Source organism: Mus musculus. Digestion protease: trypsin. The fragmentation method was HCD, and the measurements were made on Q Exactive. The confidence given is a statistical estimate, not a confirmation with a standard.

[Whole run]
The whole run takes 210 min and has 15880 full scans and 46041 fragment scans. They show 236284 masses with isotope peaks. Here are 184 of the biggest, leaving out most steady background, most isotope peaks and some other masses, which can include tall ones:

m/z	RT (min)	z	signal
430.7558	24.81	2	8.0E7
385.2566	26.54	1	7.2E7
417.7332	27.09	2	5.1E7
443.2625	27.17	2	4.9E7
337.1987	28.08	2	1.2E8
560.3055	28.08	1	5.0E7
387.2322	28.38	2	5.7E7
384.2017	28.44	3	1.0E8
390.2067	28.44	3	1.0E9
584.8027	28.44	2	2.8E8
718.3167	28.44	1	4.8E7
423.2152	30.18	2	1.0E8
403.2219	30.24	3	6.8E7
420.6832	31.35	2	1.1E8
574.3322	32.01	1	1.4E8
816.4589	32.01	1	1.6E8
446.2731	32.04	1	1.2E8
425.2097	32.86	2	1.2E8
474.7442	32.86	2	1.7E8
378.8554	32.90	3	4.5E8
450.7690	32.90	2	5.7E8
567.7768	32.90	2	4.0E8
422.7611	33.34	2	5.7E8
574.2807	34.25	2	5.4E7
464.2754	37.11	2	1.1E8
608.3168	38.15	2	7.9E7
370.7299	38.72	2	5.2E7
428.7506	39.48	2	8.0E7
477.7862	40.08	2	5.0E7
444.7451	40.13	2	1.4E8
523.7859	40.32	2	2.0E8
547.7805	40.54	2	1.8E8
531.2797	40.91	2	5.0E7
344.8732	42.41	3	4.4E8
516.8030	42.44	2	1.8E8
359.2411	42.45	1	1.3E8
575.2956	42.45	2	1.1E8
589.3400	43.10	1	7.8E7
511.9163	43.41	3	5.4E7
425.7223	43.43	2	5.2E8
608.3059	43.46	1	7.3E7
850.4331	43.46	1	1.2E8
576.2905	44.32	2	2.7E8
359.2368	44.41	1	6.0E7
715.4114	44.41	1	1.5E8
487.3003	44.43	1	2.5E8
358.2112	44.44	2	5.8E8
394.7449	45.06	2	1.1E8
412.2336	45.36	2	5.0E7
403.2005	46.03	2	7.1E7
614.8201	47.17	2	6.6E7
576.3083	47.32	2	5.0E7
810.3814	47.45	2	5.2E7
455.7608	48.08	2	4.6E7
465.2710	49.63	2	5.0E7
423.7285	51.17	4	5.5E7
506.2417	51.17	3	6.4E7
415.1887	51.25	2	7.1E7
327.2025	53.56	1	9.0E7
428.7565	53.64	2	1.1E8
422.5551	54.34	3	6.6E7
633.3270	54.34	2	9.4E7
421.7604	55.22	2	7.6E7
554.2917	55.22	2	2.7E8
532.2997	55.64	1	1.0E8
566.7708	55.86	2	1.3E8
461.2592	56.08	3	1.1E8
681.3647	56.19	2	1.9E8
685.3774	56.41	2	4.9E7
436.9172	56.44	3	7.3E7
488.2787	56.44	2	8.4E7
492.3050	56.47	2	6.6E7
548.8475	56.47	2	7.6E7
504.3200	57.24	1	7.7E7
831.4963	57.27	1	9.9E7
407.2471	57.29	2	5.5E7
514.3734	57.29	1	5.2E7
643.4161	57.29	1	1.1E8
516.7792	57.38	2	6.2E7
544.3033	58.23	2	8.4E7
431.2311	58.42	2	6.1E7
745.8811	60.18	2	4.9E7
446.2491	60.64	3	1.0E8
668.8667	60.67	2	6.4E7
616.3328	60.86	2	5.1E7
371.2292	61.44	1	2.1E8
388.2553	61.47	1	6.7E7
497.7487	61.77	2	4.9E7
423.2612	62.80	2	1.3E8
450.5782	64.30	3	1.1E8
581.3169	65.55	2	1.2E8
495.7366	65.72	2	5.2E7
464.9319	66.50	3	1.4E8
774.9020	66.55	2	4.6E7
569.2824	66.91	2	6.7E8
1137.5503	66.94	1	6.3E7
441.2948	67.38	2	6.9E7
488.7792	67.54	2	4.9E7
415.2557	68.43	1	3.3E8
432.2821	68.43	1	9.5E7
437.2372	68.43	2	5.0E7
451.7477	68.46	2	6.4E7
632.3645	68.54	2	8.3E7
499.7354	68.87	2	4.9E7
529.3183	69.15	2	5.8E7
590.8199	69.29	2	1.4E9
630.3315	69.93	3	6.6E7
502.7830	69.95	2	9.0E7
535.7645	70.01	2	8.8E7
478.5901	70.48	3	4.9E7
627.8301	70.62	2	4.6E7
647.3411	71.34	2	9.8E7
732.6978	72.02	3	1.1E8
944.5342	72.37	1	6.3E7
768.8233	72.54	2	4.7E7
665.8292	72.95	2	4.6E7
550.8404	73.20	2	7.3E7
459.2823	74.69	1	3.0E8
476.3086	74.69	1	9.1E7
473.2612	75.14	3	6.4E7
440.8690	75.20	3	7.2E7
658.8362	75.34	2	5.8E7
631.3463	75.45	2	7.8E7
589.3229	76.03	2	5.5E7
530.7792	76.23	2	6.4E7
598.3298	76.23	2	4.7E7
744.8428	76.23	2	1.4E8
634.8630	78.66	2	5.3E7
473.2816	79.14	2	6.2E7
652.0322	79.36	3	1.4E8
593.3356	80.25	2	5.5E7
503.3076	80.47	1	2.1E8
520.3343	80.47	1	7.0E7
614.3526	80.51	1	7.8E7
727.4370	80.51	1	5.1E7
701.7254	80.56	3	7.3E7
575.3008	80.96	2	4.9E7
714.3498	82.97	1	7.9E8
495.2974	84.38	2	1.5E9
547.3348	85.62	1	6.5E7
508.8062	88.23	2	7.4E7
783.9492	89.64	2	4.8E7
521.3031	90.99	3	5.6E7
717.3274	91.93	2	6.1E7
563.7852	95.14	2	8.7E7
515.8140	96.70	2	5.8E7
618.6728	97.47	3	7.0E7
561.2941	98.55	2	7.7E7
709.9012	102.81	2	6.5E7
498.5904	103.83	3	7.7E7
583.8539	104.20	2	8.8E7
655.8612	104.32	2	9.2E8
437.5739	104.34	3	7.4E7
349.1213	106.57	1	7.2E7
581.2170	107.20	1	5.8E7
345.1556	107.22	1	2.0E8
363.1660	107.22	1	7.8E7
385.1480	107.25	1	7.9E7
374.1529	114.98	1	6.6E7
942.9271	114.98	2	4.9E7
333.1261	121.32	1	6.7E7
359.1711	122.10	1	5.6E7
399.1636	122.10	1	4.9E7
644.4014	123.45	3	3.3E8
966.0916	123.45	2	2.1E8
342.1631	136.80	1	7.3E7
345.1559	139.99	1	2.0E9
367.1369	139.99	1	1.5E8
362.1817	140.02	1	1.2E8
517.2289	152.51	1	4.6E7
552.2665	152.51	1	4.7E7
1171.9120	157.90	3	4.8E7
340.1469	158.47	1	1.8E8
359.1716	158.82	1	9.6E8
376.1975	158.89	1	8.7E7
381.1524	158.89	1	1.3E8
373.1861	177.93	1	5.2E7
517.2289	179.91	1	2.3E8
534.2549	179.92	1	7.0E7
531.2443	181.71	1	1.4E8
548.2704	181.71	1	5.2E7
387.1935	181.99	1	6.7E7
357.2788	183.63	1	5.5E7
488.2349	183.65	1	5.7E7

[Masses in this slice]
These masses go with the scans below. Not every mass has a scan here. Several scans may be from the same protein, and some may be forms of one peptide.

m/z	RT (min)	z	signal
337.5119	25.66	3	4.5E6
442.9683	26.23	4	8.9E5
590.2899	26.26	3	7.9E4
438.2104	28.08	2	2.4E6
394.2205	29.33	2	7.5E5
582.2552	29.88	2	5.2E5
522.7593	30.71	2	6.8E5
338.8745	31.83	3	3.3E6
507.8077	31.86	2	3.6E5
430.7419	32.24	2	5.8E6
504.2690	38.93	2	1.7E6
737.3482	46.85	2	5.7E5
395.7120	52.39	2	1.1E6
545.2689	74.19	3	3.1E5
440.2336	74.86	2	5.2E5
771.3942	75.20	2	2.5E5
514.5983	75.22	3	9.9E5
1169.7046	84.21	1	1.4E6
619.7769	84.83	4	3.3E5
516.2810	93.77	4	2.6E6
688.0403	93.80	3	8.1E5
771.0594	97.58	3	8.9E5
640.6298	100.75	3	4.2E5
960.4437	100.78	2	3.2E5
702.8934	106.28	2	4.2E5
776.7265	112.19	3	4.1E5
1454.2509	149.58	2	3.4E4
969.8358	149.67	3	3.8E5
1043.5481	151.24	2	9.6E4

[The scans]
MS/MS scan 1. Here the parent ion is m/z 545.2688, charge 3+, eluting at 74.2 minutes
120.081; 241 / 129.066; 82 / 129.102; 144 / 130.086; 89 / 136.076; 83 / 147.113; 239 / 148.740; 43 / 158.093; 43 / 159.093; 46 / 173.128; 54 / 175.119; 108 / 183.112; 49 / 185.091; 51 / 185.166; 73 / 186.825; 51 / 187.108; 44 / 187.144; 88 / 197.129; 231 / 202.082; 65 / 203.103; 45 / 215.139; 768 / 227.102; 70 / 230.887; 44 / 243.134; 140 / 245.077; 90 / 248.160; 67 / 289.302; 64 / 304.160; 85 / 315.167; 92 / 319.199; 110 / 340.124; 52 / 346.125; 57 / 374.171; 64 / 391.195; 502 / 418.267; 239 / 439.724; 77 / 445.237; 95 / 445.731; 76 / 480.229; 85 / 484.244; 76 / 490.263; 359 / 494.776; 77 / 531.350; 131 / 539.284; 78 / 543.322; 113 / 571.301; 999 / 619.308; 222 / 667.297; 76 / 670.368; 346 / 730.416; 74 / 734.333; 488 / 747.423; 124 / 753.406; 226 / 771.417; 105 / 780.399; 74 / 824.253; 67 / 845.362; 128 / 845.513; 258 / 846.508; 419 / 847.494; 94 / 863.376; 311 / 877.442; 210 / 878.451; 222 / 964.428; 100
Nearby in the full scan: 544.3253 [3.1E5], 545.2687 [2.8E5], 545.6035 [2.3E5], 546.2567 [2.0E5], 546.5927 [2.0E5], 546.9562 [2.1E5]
Ions assigned: 175.119 = y1 +R | 304.160 = y2 +E | 391.195 = y3 +S | 490.263 = y4 +V | 619.308 = y5 +E | 734.333 = y6 +D | 863.376 = y7 +E | 964.428 = y8 +T | 571.301 = b4 | 670.368 = b5 +V | 771.417 = b6 +T | 158.093 = y1-NH3 | 374.171 = y3-NH3 | 845.362 = y7-H2O | 753.406 = b6-H2O | 187.108 = int. VS | 245.077 = int. ED | 346.125 = int. TED | 159.093 = immonium W
Peptide: RLWDVTEDEVSER (99%)

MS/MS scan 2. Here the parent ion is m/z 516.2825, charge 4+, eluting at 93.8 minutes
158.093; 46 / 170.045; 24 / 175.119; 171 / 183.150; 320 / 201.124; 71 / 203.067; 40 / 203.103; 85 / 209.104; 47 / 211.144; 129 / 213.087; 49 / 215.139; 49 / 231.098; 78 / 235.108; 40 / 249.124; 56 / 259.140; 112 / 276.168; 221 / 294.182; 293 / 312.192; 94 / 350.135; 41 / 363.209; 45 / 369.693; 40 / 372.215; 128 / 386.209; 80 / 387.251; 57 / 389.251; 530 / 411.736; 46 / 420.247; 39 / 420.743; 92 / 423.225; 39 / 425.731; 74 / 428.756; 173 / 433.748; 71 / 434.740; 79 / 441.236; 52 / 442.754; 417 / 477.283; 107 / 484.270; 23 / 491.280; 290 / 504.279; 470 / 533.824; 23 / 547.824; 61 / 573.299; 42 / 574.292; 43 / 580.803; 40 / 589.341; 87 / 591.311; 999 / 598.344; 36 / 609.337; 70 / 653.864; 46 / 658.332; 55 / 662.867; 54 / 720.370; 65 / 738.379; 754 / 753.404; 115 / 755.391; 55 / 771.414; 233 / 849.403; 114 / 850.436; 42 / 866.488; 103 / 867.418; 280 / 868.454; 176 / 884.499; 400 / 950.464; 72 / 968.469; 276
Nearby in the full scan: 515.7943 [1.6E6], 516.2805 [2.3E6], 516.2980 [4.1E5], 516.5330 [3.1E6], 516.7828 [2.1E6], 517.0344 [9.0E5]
Ions assigned: 175.119 = y1 +R | 389.251 = y3 +IT | 504.279 = y4 +D | 591.311 = y5 +S | 738.379 = y6 +F | 369.693 = y6++ | 867.418 = y7 +E | 968.469 = y8 +T | 276.168 = b2 +FK | 484.270 = b4 +HA | 658.332 = b6 +SS | 771.414 = b7 +I | 386.209 = b7++ | 884.499 = b8 +L | 442.754 = b8++ | 491.280 = b9++ +P | 547.824 = b10++ +I | 598.344 = b11++ +T | 662.867 = b12++ +E | 158.093 = y1-NH3 | 573.299 = y5-H2O | 720.370 = y6-H2O | 849.403 = y7-H2O | 950.464 = y8-H2O | 580.803 = y10-H2O++ | 753.404 = b7-H2O | 866.488 = b8-H2O | 433.748 = b8-H2O++ | 589.341 = b11-H2O++ | 653.864 = b12-H2O++ | 183.150 = int. LP-CO | 201.124 = int. SI | 203.067 = int. SD | 203.103 = int. TE-CO | 209.104 = int. HA | 211.144 = int. LP | 213.087 = int. TE-H2O | 215.139 = int. IT | 231.098 = int. TE | 235.108 = int. FS | 294.182 = int. PIT-H2O | 312.192 = int. PIT | 350.135 = int. FSD | 441.236 = int. PITE
Peptide: FKHASSILPITEFSDITR (99%)

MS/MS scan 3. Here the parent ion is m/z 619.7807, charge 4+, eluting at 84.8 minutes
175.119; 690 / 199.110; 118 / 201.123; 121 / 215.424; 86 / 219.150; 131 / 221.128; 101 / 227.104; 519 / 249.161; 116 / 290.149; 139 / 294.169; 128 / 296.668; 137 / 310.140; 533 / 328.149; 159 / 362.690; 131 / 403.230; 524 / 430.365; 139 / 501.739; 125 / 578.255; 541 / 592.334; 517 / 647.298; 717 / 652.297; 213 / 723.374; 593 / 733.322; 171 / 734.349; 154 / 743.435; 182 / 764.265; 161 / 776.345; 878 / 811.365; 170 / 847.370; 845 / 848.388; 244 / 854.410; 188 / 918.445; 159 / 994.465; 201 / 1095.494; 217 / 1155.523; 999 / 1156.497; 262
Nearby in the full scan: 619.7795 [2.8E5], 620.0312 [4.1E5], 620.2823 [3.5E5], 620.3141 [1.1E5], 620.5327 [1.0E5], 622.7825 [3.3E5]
Ions assigned: 175.119 = y1 +R | 290.149 = y2 +D | 403.230 = y3 +I | 647.298 = y5 +ED | 776.345 = y6 +E | 847.370 = y7 +A | 994.465 = y8 +F | 1095.494 = y9 +T | 294.169 = b2 +RH | 592.334 = b5 +LAN | 296.668 = b5++ | 723.374 = b6 +M | 854.410 = b7 +M | 1155.523 = b10 +GED | 578.255 = b10++ | 652.297 = y11-H2O++ | 733.322 = b13-NH3++ | 227.104 = int. PE | 310.140 = int. PET-H2O | 328.149 = int. PET
Peptide: RHLANMMGEDPETFAEEDIDR (99%)

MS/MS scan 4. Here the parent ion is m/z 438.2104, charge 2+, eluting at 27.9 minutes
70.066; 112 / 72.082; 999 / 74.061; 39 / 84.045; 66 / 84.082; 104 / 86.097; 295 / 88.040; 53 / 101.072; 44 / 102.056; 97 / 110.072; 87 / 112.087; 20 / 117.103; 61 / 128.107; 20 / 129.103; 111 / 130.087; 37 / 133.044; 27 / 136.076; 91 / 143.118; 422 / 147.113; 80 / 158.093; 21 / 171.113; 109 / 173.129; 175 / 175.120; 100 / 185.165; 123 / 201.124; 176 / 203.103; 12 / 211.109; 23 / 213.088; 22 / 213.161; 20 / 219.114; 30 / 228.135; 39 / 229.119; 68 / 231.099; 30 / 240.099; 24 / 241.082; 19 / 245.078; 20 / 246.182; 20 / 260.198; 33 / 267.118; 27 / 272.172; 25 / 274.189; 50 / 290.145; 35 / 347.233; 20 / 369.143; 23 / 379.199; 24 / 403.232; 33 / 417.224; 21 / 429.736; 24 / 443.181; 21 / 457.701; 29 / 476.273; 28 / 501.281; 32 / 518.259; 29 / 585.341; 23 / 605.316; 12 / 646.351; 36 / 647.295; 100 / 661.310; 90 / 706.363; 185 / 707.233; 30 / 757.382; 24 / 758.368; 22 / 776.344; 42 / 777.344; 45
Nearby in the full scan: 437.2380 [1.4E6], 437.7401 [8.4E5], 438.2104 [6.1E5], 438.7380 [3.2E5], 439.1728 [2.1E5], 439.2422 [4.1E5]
Ions assigned: 175.120 = y1 +R | 274.189 = y2 +V | 403.232 = y3 +E | 518.259 = y4 +D | 776.344 = y6 +EE | 229.119 = b2 +VE | 158.093 = y1-NH3 | 211.109 = b2-H2O | 201.124 = a2 | 72.082 = immonium V | 84.045 = immonium E-H2O | 88.040 = immonium D | 102.056 = immonium E | 112.087 = immonium R-NH3
Peptide: VEEDEVR (99%)

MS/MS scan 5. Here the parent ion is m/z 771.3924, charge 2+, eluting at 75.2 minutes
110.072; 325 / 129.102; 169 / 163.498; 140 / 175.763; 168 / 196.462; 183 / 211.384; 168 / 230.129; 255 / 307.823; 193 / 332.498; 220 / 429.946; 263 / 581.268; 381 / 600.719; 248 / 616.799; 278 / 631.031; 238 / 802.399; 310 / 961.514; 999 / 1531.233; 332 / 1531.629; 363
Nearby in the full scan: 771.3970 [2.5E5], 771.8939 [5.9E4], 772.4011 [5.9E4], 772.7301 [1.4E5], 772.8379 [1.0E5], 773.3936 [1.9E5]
Ions assigned: 961.514 = y10 | 581.268 = b6 | 129.102 = y1-H2O | 110.072 = immonium H
Peptide: DGASHLIQSAGLGGMK (60%)

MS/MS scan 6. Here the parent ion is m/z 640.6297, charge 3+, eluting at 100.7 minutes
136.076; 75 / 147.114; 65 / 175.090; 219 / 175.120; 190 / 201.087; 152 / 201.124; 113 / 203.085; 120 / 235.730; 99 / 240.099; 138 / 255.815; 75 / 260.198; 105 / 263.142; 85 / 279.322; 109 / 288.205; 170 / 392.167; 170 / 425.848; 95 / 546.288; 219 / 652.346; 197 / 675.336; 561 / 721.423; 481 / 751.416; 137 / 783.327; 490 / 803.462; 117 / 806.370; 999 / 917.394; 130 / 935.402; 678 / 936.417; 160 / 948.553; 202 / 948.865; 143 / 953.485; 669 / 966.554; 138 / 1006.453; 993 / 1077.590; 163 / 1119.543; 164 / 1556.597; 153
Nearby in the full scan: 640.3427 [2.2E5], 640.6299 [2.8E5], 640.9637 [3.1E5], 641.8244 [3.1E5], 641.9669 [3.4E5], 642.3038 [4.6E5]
Ions assigned: 175.120 = y1 +R | 288.205 = y2 +L | 546.288 = y4 +EE | 675.336 = y5 +E | 806.370 = y6 +M | 935.402 = y7 +E | 1006.453 = y8 +A | 1119.543 = y9 +L | 917.394 = y7-H2O | 240.099 = b2-NH3 | 783.327 = b7-H2O | 201.087 = int. EA
Peptide: QQEANETLAEMEEELR (99%)

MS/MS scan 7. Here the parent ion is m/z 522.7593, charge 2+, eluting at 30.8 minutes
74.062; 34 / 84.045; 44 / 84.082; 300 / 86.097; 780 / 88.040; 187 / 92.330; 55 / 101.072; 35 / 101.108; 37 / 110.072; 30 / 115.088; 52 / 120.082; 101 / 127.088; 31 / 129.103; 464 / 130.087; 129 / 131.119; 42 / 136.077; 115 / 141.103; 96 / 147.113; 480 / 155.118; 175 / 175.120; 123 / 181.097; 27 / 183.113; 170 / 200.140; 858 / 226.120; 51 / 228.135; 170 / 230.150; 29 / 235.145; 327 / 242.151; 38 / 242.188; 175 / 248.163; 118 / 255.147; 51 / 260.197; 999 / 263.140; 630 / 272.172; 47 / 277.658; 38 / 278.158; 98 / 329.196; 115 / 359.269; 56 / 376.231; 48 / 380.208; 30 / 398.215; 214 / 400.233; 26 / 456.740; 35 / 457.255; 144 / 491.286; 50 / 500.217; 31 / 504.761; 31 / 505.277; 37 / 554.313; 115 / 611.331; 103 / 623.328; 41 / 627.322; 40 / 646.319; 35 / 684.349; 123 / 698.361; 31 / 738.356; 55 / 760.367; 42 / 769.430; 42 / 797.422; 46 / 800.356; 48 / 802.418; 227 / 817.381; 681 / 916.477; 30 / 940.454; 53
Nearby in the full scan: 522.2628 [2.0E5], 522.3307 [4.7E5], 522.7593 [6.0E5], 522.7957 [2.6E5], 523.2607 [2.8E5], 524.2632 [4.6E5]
Ions assigned: 175.120 = y1 +R | 272.172 = y2 +P | 329.196 = y3 +G | 646.319 = y6 +TSE | 760.367 = y7 +N | 817.381 = y8 +G | 228.135 = b2 +NI | 255.147 = y2-NH3 | 800.356 = y8-NH3 | 200.140 = a2 | 74.062 = immonium T | 84.045 = immonium E-H2O | 86.097 = immonium L/I
Peptide: NIGNTSEGPR (99%)
Likely interfering peptide: RGPSPQDQSGPGGAPR (3+, m/z 521.93): 398.215 = b4 | 400.233 = y4 | 457.255 = y5 | 611.331 = y7 | 623.328 = b6 | 698.361 = y8 | 738.356 = b7

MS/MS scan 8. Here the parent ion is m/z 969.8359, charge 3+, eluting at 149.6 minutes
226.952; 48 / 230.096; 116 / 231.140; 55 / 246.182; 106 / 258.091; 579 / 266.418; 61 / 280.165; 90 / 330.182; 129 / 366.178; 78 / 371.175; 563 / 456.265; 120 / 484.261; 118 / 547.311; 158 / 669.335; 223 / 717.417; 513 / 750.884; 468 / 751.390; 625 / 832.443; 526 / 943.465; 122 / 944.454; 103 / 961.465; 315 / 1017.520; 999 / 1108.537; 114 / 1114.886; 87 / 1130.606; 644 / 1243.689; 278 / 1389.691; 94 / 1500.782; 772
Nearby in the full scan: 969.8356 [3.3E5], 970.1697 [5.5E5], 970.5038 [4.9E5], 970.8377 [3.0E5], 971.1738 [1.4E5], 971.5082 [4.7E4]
Ions assigned: 246.182 = y2 +VK | 547.311 = y5 +SDV | 717.417 = y7 +GI | 832.443 = y8 +N[Deamidated] | 1017.520 = y10 +GQ | 1130.606 = y11 +L | 1243.689 = y12 +I | 1500.782 = y14 +PC[Carbamidomethyl] | 750.884 = y14++ | 961.465 = b9 | 1108.537 = b10 +F | 943.465 = b9-H2O | 944.454 = b9-NH3 | 1389.691 = b13-H2O | 230.096 = int. PC[Carbamidomethyl]-CO | 258.091 = int. PC[Carbamidomethyl] | 371.175 = int. PC[Carbamidomethyl]I | 484.261 = int. PC[Carbamidomethyl]IL | 751.390 = y14++ M+1
Peptide: GLYGINEDVFLSVPC[Carbamidomethyl]ILGQN[Deamidated]GISDVVK (90%)

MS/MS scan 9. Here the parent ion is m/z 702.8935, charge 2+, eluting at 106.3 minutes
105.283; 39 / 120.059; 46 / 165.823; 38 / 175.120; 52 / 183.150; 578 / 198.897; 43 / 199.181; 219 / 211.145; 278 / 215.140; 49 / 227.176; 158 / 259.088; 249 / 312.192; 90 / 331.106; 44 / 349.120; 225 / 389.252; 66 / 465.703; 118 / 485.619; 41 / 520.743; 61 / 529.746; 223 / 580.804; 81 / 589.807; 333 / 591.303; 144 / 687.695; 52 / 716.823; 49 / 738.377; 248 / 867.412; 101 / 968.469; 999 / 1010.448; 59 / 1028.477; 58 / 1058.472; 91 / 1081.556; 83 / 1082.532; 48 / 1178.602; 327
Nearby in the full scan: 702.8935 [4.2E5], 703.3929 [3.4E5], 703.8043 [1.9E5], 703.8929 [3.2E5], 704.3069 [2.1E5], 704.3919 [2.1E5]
Relative to scan 2, the neutral mass is about 657.33 Da lighter. Recurring here: scan 2's y1, y3, y5, y6, y7 and y8. Shifted by that mass: scan 2's b8 to 227.176 (b2 here).
Ions assigned: 175.120 = y1 +R | 389.252 = y3 +IT | 591.303 = y5 +SD | 738.377 = y6 +F | 867.412 = y7 +E | 968.469 = y8 +T | 1081.556 = y9 +I | 1178.602 = y10 +P | 589.807 = y10++ | 227.176 = b2 +IL | 580.804 = y10-H2O++ | 199.181 = a2 | 183.150 = int. LP-CO | 211.145 = int. LP | 215.140 = int. IT | 312.192 = int. PIT
Peptide: ILPITEFSDITR (99%)

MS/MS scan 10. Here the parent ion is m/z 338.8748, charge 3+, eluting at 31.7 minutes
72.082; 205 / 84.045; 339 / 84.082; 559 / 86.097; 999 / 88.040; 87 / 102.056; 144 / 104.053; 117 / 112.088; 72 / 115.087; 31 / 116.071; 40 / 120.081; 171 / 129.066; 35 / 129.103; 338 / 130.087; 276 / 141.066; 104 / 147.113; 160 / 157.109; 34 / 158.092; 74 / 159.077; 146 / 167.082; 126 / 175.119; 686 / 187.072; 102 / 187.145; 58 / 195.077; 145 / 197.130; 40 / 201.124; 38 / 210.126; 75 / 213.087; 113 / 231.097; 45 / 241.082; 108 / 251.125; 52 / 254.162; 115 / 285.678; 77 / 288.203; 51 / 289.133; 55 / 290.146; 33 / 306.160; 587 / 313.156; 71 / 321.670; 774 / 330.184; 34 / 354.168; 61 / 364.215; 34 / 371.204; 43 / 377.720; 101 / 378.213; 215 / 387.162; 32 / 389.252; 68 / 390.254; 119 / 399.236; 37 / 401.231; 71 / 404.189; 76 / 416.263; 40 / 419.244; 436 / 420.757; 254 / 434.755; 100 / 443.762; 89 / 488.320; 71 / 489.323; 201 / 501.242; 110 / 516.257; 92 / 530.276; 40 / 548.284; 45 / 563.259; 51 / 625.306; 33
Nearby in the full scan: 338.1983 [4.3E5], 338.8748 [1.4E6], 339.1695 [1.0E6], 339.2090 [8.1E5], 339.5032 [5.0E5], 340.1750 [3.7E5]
Ions assigned: 147.113 = y1 +K | 187.145 = y3++ +IL | 371.204 = b3 +RVD | 321.670 = b5++ +RD | 378.213 = b6++ +I | 434.755 = b7++ +L | 129.103 = y1-H2O | 130.087 = y1-NH3 | 625.306 = b5-NH3 | 313.156 = b5-NH3++ | 387.162 = int. DRD | 72.082 = immonium V | 84.082 = immonium K-NH3 | 86.097 = immonium L/I | 88.040 = immonium D | 112.088 = immonium R-NH3
Peptide: RVDRDILK (95%)
Likely interfering peptide: RPFDPNDR (3+, m/z 339.50): 175.119 = y1 | 254.162 = b2 | 290.146 = y2 | 401.231 = b3 | 404.189 = y3 | 501.242 = y4 | 516.257 = b4

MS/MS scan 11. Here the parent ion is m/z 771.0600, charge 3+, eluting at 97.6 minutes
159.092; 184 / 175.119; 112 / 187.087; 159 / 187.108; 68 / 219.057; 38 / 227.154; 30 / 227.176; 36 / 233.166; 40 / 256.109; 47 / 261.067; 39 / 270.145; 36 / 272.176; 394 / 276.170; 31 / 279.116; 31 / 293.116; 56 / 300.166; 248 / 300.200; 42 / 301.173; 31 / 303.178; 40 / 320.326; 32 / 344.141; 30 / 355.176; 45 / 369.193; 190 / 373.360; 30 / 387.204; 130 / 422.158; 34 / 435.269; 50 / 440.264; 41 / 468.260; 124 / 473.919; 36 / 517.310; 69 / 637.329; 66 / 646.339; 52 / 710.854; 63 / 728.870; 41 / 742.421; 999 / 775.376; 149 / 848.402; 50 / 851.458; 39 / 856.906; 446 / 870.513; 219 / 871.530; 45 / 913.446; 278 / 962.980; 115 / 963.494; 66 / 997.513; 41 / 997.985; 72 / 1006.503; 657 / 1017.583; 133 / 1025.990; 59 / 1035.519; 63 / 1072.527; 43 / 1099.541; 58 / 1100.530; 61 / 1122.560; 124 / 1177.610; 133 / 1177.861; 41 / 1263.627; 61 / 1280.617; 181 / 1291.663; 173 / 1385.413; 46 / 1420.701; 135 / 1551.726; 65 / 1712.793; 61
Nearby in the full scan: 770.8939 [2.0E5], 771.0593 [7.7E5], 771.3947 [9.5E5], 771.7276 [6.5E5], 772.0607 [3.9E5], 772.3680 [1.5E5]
Ions assigned: 175.119 = y1 +R | 303.178 = y2 +Q | 517.310 = y4 +TI | 742.421 = y6 +PQ | 870.513 = y7 +K | 1017.583 = y8 +F | 1177.610 = y9 +C[Carbamidomethyl] | 1291.663 = y10 +N | 646.339 = y10++ | 1420.701 = y11 +E | 710.854 = y11++ | 775.376 = y12++ +E | 1712.793 = y13 +Y | 856.906 = y13++ | 913.446 = y14++ +I | 962.980 = y15++ +V | 1006.503 = y16++ +S | 1099.541 = y17++ +W | 300.166 = b2 +IW | 387.204 = b3 +S | 637.329 = y10-H2O++ | 848.402 = y13-NH3++ | 997.985 = y16-NH3++ | 369.193 = b3-H2O | 468.260 = b4-H2O | 1551.726 = b12-H2O | 272.176 = a2 | 187.108 = int. SV | 276.170 = int. FK | 293.116 = int. YE | 422.158 = int. YEE | 159.092 = immonium W
Peptide: IWSVIYEENC[Carbamidomethyl]FKPQTIQR (99%)

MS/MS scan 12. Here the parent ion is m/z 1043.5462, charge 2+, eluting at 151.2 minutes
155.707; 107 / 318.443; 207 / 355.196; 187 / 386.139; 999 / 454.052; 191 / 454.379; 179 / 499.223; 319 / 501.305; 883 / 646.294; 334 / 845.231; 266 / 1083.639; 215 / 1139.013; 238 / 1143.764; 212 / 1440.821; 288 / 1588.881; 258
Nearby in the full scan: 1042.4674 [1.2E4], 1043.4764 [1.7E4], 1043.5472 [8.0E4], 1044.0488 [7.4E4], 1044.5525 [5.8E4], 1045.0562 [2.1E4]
Ions assigned: 501.305 = y4 | 1083.639 = y9 | 386.139 = b3 +C[Pyro-carbamidomethyl]EI | 499.223 = b4 +L | 646.294 = b5 +F | 355.196 = int. PEK
Peptide: C[Pyro-carbamidomethyl]EILFEDLLLNEIPEKK (40%)

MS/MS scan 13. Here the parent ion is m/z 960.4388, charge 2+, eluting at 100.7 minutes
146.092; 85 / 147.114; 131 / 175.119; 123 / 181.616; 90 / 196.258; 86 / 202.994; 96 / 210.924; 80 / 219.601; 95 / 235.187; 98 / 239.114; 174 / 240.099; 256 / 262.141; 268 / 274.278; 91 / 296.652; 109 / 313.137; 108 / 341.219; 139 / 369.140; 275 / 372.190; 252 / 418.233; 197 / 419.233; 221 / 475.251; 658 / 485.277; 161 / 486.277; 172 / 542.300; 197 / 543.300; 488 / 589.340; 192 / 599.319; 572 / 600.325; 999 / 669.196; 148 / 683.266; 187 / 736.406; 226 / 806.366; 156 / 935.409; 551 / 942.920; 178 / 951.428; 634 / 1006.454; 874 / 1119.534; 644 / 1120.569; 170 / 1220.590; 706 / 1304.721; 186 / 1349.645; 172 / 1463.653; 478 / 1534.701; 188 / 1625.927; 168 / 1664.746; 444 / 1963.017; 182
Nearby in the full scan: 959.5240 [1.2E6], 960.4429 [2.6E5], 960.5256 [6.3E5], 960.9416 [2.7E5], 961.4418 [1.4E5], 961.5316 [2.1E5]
The same neutral mass as scan 6, in a different charge state and at about the same time. The peaks in common include that scan's y1, y6, y7, y8 and y9.
Ions assigned: 175.119 = y1 +R | 806.366 = y6 | 935.409 = y7 +E | 1006.454 = y8 +A | 1119.534 = y9 +L | 1220.590 = y10 +T | 1349.645 = y11 +E | 1463.653 = y12 +N | 1534.701 = y13 +A | 239.114 = b2-H2O | 240.099 = b2-NH3 | 369.140 = b3-NH3 | 683.266 = b6-NH3 | 951.428 = prec-H2O++
Peptide: QQEANETLAEMEEELR (99%)

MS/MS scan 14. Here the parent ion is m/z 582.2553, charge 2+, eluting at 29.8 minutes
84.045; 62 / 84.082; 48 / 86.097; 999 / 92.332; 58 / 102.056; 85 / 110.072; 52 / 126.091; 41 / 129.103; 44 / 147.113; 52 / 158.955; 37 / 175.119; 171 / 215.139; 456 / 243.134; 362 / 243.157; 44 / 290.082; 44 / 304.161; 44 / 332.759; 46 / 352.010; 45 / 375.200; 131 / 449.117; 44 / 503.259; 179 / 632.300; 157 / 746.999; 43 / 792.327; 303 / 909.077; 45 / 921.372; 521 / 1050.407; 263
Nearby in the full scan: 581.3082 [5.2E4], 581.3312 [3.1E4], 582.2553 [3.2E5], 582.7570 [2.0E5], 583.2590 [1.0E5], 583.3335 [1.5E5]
Ions assigned: 175.119 = y1 +R | 304.161 = y2 +E | 375.200 = y3 +A | 503.259 = y4 +Q | 632.300 = y5 +E | 792.327 = y6 +C[Carbamidomethyl] | 921.372 = y7 +E | 1050.407 = y8 +E | 243.134 = b2 +IE | 215.139 = a2 | 290.082 = int. EC[Carbamidomethyl] | 84.045 = immonium E-H2O | 86.097 = immonium L/I | 102.056 = immonium E
Peptide: IEEC[Carbamidomethyl]EQAER (99%)

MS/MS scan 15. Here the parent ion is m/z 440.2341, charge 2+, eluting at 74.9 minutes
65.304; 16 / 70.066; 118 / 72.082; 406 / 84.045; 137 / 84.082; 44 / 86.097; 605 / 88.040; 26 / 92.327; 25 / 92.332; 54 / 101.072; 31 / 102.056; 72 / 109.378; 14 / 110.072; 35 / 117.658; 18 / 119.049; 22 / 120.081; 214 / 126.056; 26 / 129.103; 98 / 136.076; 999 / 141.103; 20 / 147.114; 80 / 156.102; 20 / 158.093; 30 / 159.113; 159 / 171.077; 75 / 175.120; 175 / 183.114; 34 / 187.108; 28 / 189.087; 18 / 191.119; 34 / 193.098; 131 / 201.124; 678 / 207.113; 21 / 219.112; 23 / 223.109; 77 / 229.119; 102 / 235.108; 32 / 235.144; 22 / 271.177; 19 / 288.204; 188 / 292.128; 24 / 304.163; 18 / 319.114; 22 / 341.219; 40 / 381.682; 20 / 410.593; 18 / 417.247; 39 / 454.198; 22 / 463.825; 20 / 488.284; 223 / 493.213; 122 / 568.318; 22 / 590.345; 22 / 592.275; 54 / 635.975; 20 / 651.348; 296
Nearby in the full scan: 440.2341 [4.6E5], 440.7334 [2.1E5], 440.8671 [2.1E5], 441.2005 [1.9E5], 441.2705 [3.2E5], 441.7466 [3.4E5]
Ions assigned: 175.120 = y1 +R | 288.204 = y2 +L | 417.247 = y3 +E | 488.284 = y4 +A | 651.348 = y5 +Y | 229.119 = b2 +DL | 158.093 = y1-NH3 | 271.177 = y2-NH3 | 88.040 = a1 | 201.124 = a2 | 207.113 = int. YA-CO | 235.108 = int. YA | 84.045 = immonium E-H2O | 86.097 = immonium L/I | 102.056 = immonium E | 136.076 = immonium Y
Peptide: DLYAELR (99%)

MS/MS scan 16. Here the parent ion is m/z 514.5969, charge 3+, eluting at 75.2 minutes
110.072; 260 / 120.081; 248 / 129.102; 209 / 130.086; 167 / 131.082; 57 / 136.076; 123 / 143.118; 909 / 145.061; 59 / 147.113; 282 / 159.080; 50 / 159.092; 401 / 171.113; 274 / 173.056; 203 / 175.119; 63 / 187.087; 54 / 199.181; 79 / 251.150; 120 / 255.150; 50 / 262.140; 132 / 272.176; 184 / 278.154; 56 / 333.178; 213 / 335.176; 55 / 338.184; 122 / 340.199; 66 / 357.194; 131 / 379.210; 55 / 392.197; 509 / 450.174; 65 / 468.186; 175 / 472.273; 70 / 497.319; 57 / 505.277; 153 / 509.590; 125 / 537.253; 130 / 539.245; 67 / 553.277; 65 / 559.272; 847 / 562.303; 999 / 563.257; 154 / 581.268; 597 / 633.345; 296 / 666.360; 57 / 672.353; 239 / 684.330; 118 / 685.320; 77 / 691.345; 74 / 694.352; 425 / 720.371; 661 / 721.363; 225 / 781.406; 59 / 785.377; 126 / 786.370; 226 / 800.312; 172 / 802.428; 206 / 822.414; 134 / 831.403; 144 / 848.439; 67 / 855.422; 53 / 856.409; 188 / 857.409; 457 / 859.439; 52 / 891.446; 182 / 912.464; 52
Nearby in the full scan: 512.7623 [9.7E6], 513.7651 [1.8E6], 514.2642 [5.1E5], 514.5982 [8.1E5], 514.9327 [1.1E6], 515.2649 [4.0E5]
Ions assigned: 147.113 = y1 +K | 278.154 = y2 +M | 335.176 = y3 +G | 392.197 = y4 +G | 505.277 = y5 +L | 562.303 = y6 +G | 633.345 = y7 +A | 720.371 = y8 +S | 848.439 = y9 +Q | 173.056 = b2 +DG | 468.186 = b5 +ASH | 581.268 = b6 +L | 694.352 = b7 +I | 822.414 = b8 +Q | 129.102 = y1-H2O | 130.086 = y1-NH3 | 831.403 = y9-NH3 | 450.174 = b5-H2O | 563.257 = b6-H2O | 145.061 = a2 | 553.277 = a6 | 666.360 = a7 | 143.118 = int. GL-CO | 171.113 = int. GL | 251.150 = int. HL | 338.184 = int. SHL | 110.072 = immonium H
Peptide: DGASHLIQSAGLGGMK (99%)

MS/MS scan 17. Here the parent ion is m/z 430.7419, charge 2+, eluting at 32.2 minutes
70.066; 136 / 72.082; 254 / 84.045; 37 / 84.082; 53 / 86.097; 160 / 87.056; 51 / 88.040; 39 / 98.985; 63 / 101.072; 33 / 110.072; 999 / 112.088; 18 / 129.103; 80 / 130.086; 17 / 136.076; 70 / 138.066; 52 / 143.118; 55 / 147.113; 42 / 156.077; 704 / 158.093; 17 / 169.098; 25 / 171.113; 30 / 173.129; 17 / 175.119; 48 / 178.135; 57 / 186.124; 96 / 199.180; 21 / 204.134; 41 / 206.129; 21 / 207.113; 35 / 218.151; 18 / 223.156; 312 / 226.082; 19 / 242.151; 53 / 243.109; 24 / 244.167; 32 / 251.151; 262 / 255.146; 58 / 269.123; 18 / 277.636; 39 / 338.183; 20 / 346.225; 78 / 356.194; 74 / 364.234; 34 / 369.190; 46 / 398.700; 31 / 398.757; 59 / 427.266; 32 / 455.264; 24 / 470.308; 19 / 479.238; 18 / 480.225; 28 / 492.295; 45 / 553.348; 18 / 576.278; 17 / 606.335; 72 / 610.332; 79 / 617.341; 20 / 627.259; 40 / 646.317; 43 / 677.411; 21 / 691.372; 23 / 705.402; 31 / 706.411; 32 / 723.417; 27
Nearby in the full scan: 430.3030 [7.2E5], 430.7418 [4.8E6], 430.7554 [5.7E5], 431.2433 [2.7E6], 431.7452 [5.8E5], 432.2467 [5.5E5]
Ions assigned: 156.077 = y1 +H | 255.146 = y2 +V | 369.190 = y3 +N | 610.332 = y5 +LQ | 723.417 = y6 +L | 251.151 = b2 +HL | 364.234 = b3 +L | 492.295 = b4 +Q | 606.335 = b5 +N | 705.402 = b6 +V | 138.066 = y1-H2O | 479.238 = y4-H2O | 480.225 = y4-NH3 | 346.225 = b3-H2O | 223.156 = a2 | 677.411 = a6 | 242.151 = int. LQ | 243.109 = int. QN | 356.194 = int. LQN | 455.264 = int. LQNV | 72.082 = immonium V | 84.045 = immonium Q-NH3 | 86.097 = immonium L/I | 87.056 = immonium N | 101.072 = immonium Q | 110.072 = immonium H
Peptide: HLLQNVH (99%)

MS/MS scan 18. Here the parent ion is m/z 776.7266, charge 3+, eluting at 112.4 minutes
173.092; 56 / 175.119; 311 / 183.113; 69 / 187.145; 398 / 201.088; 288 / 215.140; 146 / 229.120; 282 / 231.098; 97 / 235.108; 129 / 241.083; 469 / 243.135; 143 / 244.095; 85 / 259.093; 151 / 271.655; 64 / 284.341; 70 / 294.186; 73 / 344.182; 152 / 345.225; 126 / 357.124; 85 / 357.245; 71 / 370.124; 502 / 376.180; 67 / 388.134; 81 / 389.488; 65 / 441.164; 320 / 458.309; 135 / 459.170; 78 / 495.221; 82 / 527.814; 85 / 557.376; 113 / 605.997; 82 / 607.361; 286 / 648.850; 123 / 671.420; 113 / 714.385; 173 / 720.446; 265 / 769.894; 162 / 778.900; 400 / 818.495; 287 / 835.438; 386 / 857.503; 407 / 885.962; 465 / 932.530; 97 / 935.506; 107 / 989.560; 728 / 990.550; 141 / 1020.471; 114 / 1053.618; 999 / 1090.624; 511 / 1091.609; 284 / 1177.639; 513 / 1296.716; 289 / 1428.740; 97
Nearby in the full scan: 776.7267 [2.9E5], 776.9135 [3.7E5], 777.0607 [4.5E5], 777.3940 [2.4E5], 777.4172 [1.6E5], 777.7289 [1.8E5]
Ions assigned: 175.119 = y1 +R | 607.361 = y5 | 720.446 = y6 +L | 857.503 = y7 +H | 1053.618 = y9 +PV | 1296.716 = y11 +NE | 648.850 = y11++ | 714.385 = y12++ +M | 778.900 = y13++ +E | 835.438 = y14++ +I | 885.962 = y15++ +T | 935.506 = y16++ +V | 259.093 = b2 +EE | 388.134 = b3 +E | 459.170 = b4 +A | 769.894 = y13-H2O++ | 241.083 = b2-H2O | 370.124 = b3-H2O | 441.164 = b4-H2O | 231.098 = a2 | 173.092 = int. EA-CO | 187.145 = int. TI-CO | 201.088 = int. EA | 215.140 = int. TI | 243.135 = int. IE | 244.095 = int. NE | 344.182 = int. TIE
Peptide: EEEAVTIEMNEPVHLTFALR (99%)

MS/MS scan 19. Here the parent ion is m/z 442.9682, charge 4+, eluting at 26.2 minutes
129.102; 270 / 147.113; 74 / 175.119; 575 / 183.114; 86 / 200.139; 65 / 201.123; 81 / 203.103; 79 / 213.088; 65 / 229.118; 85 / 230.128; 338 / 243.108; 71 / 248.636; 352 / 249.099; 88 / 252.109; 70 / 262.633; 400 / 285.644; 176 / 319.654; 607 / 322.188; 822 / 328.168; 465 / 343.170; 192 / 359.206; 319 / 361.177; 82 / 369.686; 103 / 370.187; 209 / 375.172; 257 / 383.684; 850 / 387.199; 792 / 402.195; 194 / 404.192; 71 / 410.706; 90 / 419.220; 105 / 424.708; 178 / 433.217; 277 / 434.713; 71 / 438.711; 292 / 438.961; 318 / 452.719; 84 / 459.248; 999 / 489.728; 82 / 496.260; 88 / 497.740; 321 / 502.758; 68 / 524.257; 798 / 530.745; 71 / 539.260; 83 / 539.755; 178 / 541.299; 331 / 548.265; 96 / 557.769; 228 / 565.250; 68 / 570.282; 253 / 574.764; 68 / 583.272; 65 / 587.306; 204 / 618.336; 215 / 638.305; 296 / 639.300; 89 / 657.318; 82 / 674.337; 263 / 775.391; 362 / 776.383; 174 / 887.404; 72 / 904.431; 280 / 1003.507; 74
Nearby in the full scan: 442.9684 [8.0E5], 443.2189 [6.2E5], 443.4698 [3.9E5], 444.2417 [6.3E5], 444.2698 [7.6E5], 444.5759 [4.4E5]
Ions assigned: 175.119 = y1 +R | 322.188 = y2 +F | 459.248 = y3 +H | 230.128 = y3++ | 587.306 = y4 +Q | 674.337 = y5 +S | 775.391 = y6 +T | 904.431 = y7 +E | 452.719 = y7++ | 1003.507 = y8 +V | 387.199 = b3 +RTE | 524.257 = b4 +H | 262.633 = b4++ | 638.305 = b5 +N | 319.654 = b5++ | 383.684 = b6++ +Q | 433.217 = b7++ +V | 497.740 = b8++ +E | 548.265 = b9++ +T | 570.282 = y4-NH3 | 285.644 = y4-NH3++ | 657.318 = y5-NH3 | 887.404 = y7-NH3 | 557.769 = y9-NH3++ | 375.172 = b6-NH3++ | 424.708 = b7-NH3++ | 539.260 = b9-H2O++ | 539.755 = b9-NH3++ | 583.272 = b10-NH3++ | 359.206 = a3 | 496.260 = a4 | 438.711 = prec-NH3++++ | 201.123 = int. VE-CO | 229.118 = int. VE | 243.108 = int. NQ | 252.109 = int. HN | 438.961 = prec-NH3++++ M+1
Peptide: RTEHNQVETSQHFR (99%)

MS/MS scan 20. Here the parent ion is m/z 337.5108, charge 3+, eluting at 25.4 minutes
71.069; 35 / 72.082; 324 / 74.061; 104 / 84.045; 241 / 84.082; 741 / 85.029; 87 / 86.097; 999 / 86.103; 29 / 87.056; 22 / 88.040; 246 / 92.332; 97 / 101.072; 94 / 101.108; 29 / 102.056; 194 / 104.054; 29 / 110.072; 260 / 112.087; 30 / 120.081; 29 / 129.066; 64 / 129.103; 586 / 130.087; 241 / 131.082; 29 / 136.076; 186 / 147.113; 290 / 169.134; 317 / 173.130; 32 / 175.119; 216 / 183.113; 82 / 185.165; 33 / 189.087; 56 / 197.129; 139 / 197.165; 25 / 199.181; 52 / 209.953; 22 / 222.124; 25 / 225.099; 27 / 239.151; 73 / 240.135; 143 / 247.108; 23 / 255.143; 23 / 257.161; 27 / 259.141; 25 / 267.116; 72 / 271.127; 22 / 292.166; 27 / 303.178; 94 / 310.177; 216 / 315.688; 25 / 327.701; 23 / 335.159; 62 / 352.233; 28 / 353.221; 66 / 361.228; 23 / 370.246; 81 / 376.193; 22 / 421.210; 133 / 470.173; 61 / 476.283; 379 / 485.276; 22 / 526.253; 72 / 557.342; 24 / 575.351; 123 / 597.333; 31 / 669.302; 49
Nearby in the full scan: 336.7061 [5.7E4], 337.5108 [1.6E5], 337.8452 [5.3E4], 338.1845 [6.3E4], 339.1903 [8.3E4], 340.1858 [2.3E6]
Ions assigned: 147.113 = y1 +K | 74.061 = y1++ | 310.177 = y2 +Y | 526.253 = y4 +SE | 257.161 = b2 +KQ | 370.246 = b3 +L | 485.276 = b4 +D | 129.103 = y1-H2O | 130.087 = y1-NH3 | 292.166 = y2-H2O | 421.210 = y3-H2O | 239.151 = b2-H2O | 240.135 = b2-NH3 | 352.233 = b3-H2O | 353.221 = b3-NH3 | 101.108 = a1 | 84.045 = immonium E-H2O | 84.082 = immonium K-NH3 | 86.097 = immonium L/I | 88.040 = immonium D | 101.072 = immonium Q | 102.056 = immonium E | 136.076 = immonium Y
Peptide: KQLDSEYK (99%)

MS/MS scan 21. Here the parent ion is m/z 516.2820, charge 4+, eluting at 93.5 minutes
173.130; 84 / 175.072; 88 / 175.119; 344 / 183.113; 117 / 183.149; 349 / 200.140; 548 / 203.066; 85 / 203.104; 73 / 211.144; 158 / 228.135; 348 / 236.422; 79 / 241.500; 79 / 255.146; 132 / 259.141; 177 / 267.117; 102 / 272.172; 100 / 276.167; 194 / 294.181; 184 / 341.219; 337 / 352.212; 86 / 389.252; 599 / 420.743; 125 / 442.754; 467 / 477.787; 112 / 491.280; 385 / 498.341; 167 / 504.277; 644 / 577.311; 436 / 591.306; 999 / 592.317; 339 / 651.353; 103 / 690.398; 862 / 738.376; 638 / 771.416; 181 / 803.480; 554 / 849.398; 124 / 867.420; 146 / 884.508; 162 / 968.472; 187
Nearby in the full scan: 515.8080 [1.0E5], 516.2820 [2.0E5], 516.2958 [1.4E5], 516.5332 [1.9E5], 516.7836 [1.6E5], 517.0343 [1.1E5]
Same precursor as scan 2 and at about the same time. The peaks in common include that scan's b9++, y1, y3, y4, y5, y6, y7 and y8.
Ions assigned: 175.119 = y1 +R | 389.252 = y3 +IT | 504.277 = y4 +D | 591.306 = y5 +S | 738.376 = y6 +F | 867.420 = y7 +E | 968.472 = y8 +T | 276.167 = b2 +FK | 771.416 = b7 | 884.508 = b8 +L | 442.754 = b8++ | 491.280 = b9++ +P | 849.398 = y7-H2O | 259.141 = b2-NH3 | 175.072 = int. SS | 183.149 = int. LP-CO | 203.066 = int. SD | 211.144 = int. LP
Peptide: FKHASSILPITEFSDITR (99%)

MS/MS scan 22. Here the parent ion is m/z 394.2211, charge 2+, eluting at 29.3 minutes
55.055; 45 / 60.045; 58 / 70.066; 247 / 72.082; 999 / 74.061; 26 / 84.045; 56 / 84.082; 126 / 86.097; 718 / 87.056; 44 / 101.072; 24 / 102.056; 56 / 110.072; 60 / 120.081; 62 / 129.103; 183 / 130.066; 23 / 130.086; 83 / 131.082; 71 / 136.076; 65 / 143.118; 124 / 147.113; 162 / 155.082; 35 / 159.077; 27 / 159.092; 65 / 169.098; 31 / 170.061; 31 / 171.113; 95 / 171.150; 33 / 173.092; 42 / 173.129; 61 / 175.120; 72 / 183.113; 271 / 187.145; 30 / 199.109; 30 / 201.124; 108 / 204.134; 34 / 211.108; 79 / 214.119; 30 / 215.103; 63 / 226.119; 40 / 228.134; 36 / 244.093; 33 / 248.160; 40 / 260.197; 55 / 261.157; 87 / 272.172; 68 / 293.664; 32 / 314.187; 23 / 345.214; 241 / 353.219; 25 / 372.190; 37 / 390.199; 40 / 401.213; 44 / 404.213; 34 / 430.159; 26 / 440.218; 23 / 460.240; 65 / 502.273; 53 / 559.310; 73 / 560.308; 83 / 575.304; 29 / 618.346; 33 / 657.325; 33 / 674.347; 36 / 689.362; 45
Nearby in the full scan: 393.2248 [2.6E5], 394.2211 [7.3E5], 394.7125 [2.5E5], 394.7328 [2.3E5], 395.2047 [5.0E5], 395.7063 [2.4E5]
Ions assigned: 147.113 = y1 +K | 261.157 = y2 +N | 390.199 = y3 +E | 560.308 = y5 +GL | 674.347 = y6 +N | 228.134 = b2 +LN | 129.103 = y1-H2O | 130.086 = y1-NH3 | 372.190 = y3-H2O | 657.325 = y6-NH3 | 211.108 = b2-NH3 | 84.045 = immonium E-H2O | 84.082 = immonium K-NH3 | 86.097 = immonium L/I | 87.056 = immonium N | 102.056 = immonium E
Peptide: LNGLENK (98%)

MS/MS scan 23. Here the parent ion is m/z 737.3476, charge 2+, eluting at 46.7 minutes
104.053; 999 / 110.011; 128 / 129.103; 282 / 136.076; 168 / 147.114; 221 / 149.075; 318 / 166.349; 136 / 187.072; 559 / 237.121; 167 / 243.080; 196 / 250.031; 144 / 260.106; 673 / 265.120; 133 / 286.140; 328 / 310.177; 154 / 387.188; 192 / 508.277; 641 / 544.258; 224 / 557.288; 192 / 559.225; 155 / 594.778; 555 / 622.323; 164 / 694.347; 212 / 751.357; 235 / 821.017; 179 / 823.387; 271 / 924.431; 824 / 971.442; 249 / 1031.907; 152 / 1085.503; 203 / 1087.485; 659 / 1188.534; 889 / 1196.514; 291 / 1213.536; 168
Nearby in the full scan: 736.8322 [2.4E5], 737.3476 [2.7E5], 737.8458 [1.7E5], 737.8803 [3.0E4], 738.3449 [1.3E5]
Ions assigned: no assignments
Peptide: no confident match

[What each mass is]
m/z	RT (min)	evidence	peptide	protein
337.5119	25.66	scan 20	KQLDSEYK	Tmem19
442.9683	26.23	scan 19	RTEHNQVETSQHFR	a variant or close relative of Tmpo
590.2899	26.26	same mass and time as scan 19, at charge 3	RTEHNQVETSQHFR	a variant or close relative of Tmpo
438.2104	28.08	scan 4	VEEDEVR	Dgat1
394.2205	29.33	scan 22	LNGLENK	Ostm1
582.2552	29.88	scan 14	IEEC[Carbamidomethyl]EQAER	Ero1a
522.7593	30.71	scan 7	NIGNTSEGPR	Ostm1
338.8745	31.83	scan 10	RVDRDILK	Tmpo
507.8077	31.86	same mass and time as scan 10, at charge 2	RVDRDILK	Tmpo
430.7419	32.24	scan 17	HLLQNVH	Ero1a
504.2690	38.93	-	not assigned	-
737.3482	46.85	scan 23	not assigned	-
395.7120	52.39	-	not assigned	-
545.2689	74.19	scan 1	RLWDVTEDEVSER	Odr4
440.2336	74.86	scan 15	DLYAELR	Gpc1
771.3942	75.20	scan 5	DGASHLIQSAGLGGMK (uncertain)	Slc12a7, if the peptide is right
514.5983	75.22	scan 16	DGASHLIQSAGLGGMK	Slc12a7
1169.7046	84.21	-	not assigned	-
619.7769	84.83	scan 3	RHLANMMGEDPETFAEEDIDR	Mrps9
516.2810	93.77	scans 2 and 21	FKHASSILPITEFSDITR	Tmpo
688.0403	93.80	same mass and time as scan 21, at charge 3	FKHASSILPITEFSDITR	Tmpo
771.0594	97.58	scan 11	IWSVIYEENC[Carbamidomethyl]FKPQTIQR	Ero1a
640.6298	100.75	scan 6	QQEANETLAEMEEELR	Vti1b
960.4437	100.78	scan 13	QQEANETLAEMEEELR	Vti1b
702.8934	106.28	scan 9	ILPITEFSDITR	Tmpo
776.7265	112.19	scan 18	EEEAVTIEMNEPVHLTFALR	Pcna
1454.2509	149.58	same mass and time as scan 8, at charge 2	GLYGINEDVFLSVPC[Carbamidomethyl]ILGQN[Deamidated]GISDVVK	Ldha
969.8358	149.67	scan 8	GLYGINEDVFLSVPC[Carbamidomethyl]ILGQN[Deamidated]GISDVVK	Ldha
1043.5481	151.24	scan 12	C[Pyro-carbamidomethyl]EILFEDLLLNEIPEKK (only a guess)	Odr4, if the peptide is right

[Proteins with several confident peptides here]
- Scans 2, 9, 10, 19 and 21: 4 peptides of Lamina-associated polypeptide 2, isoforms beta/delta/epsilon/gamma (Tmpo, Q61029) or of its close relatives.
- Scans 7 and 22: 2 peptides of Osteopetrosis-associated transmembrane protein 1 (Ostm1, Q8BGT0). These scans cover residues 136-145 and 245-251 of its 338 residues.
- Scans 11, 14 and 17: 3 peptides of ERO1-like protein alpha (Ero1a, Q8R180). These scans cover residues 127-135, 198-215 and 458-464 of its 464 residues.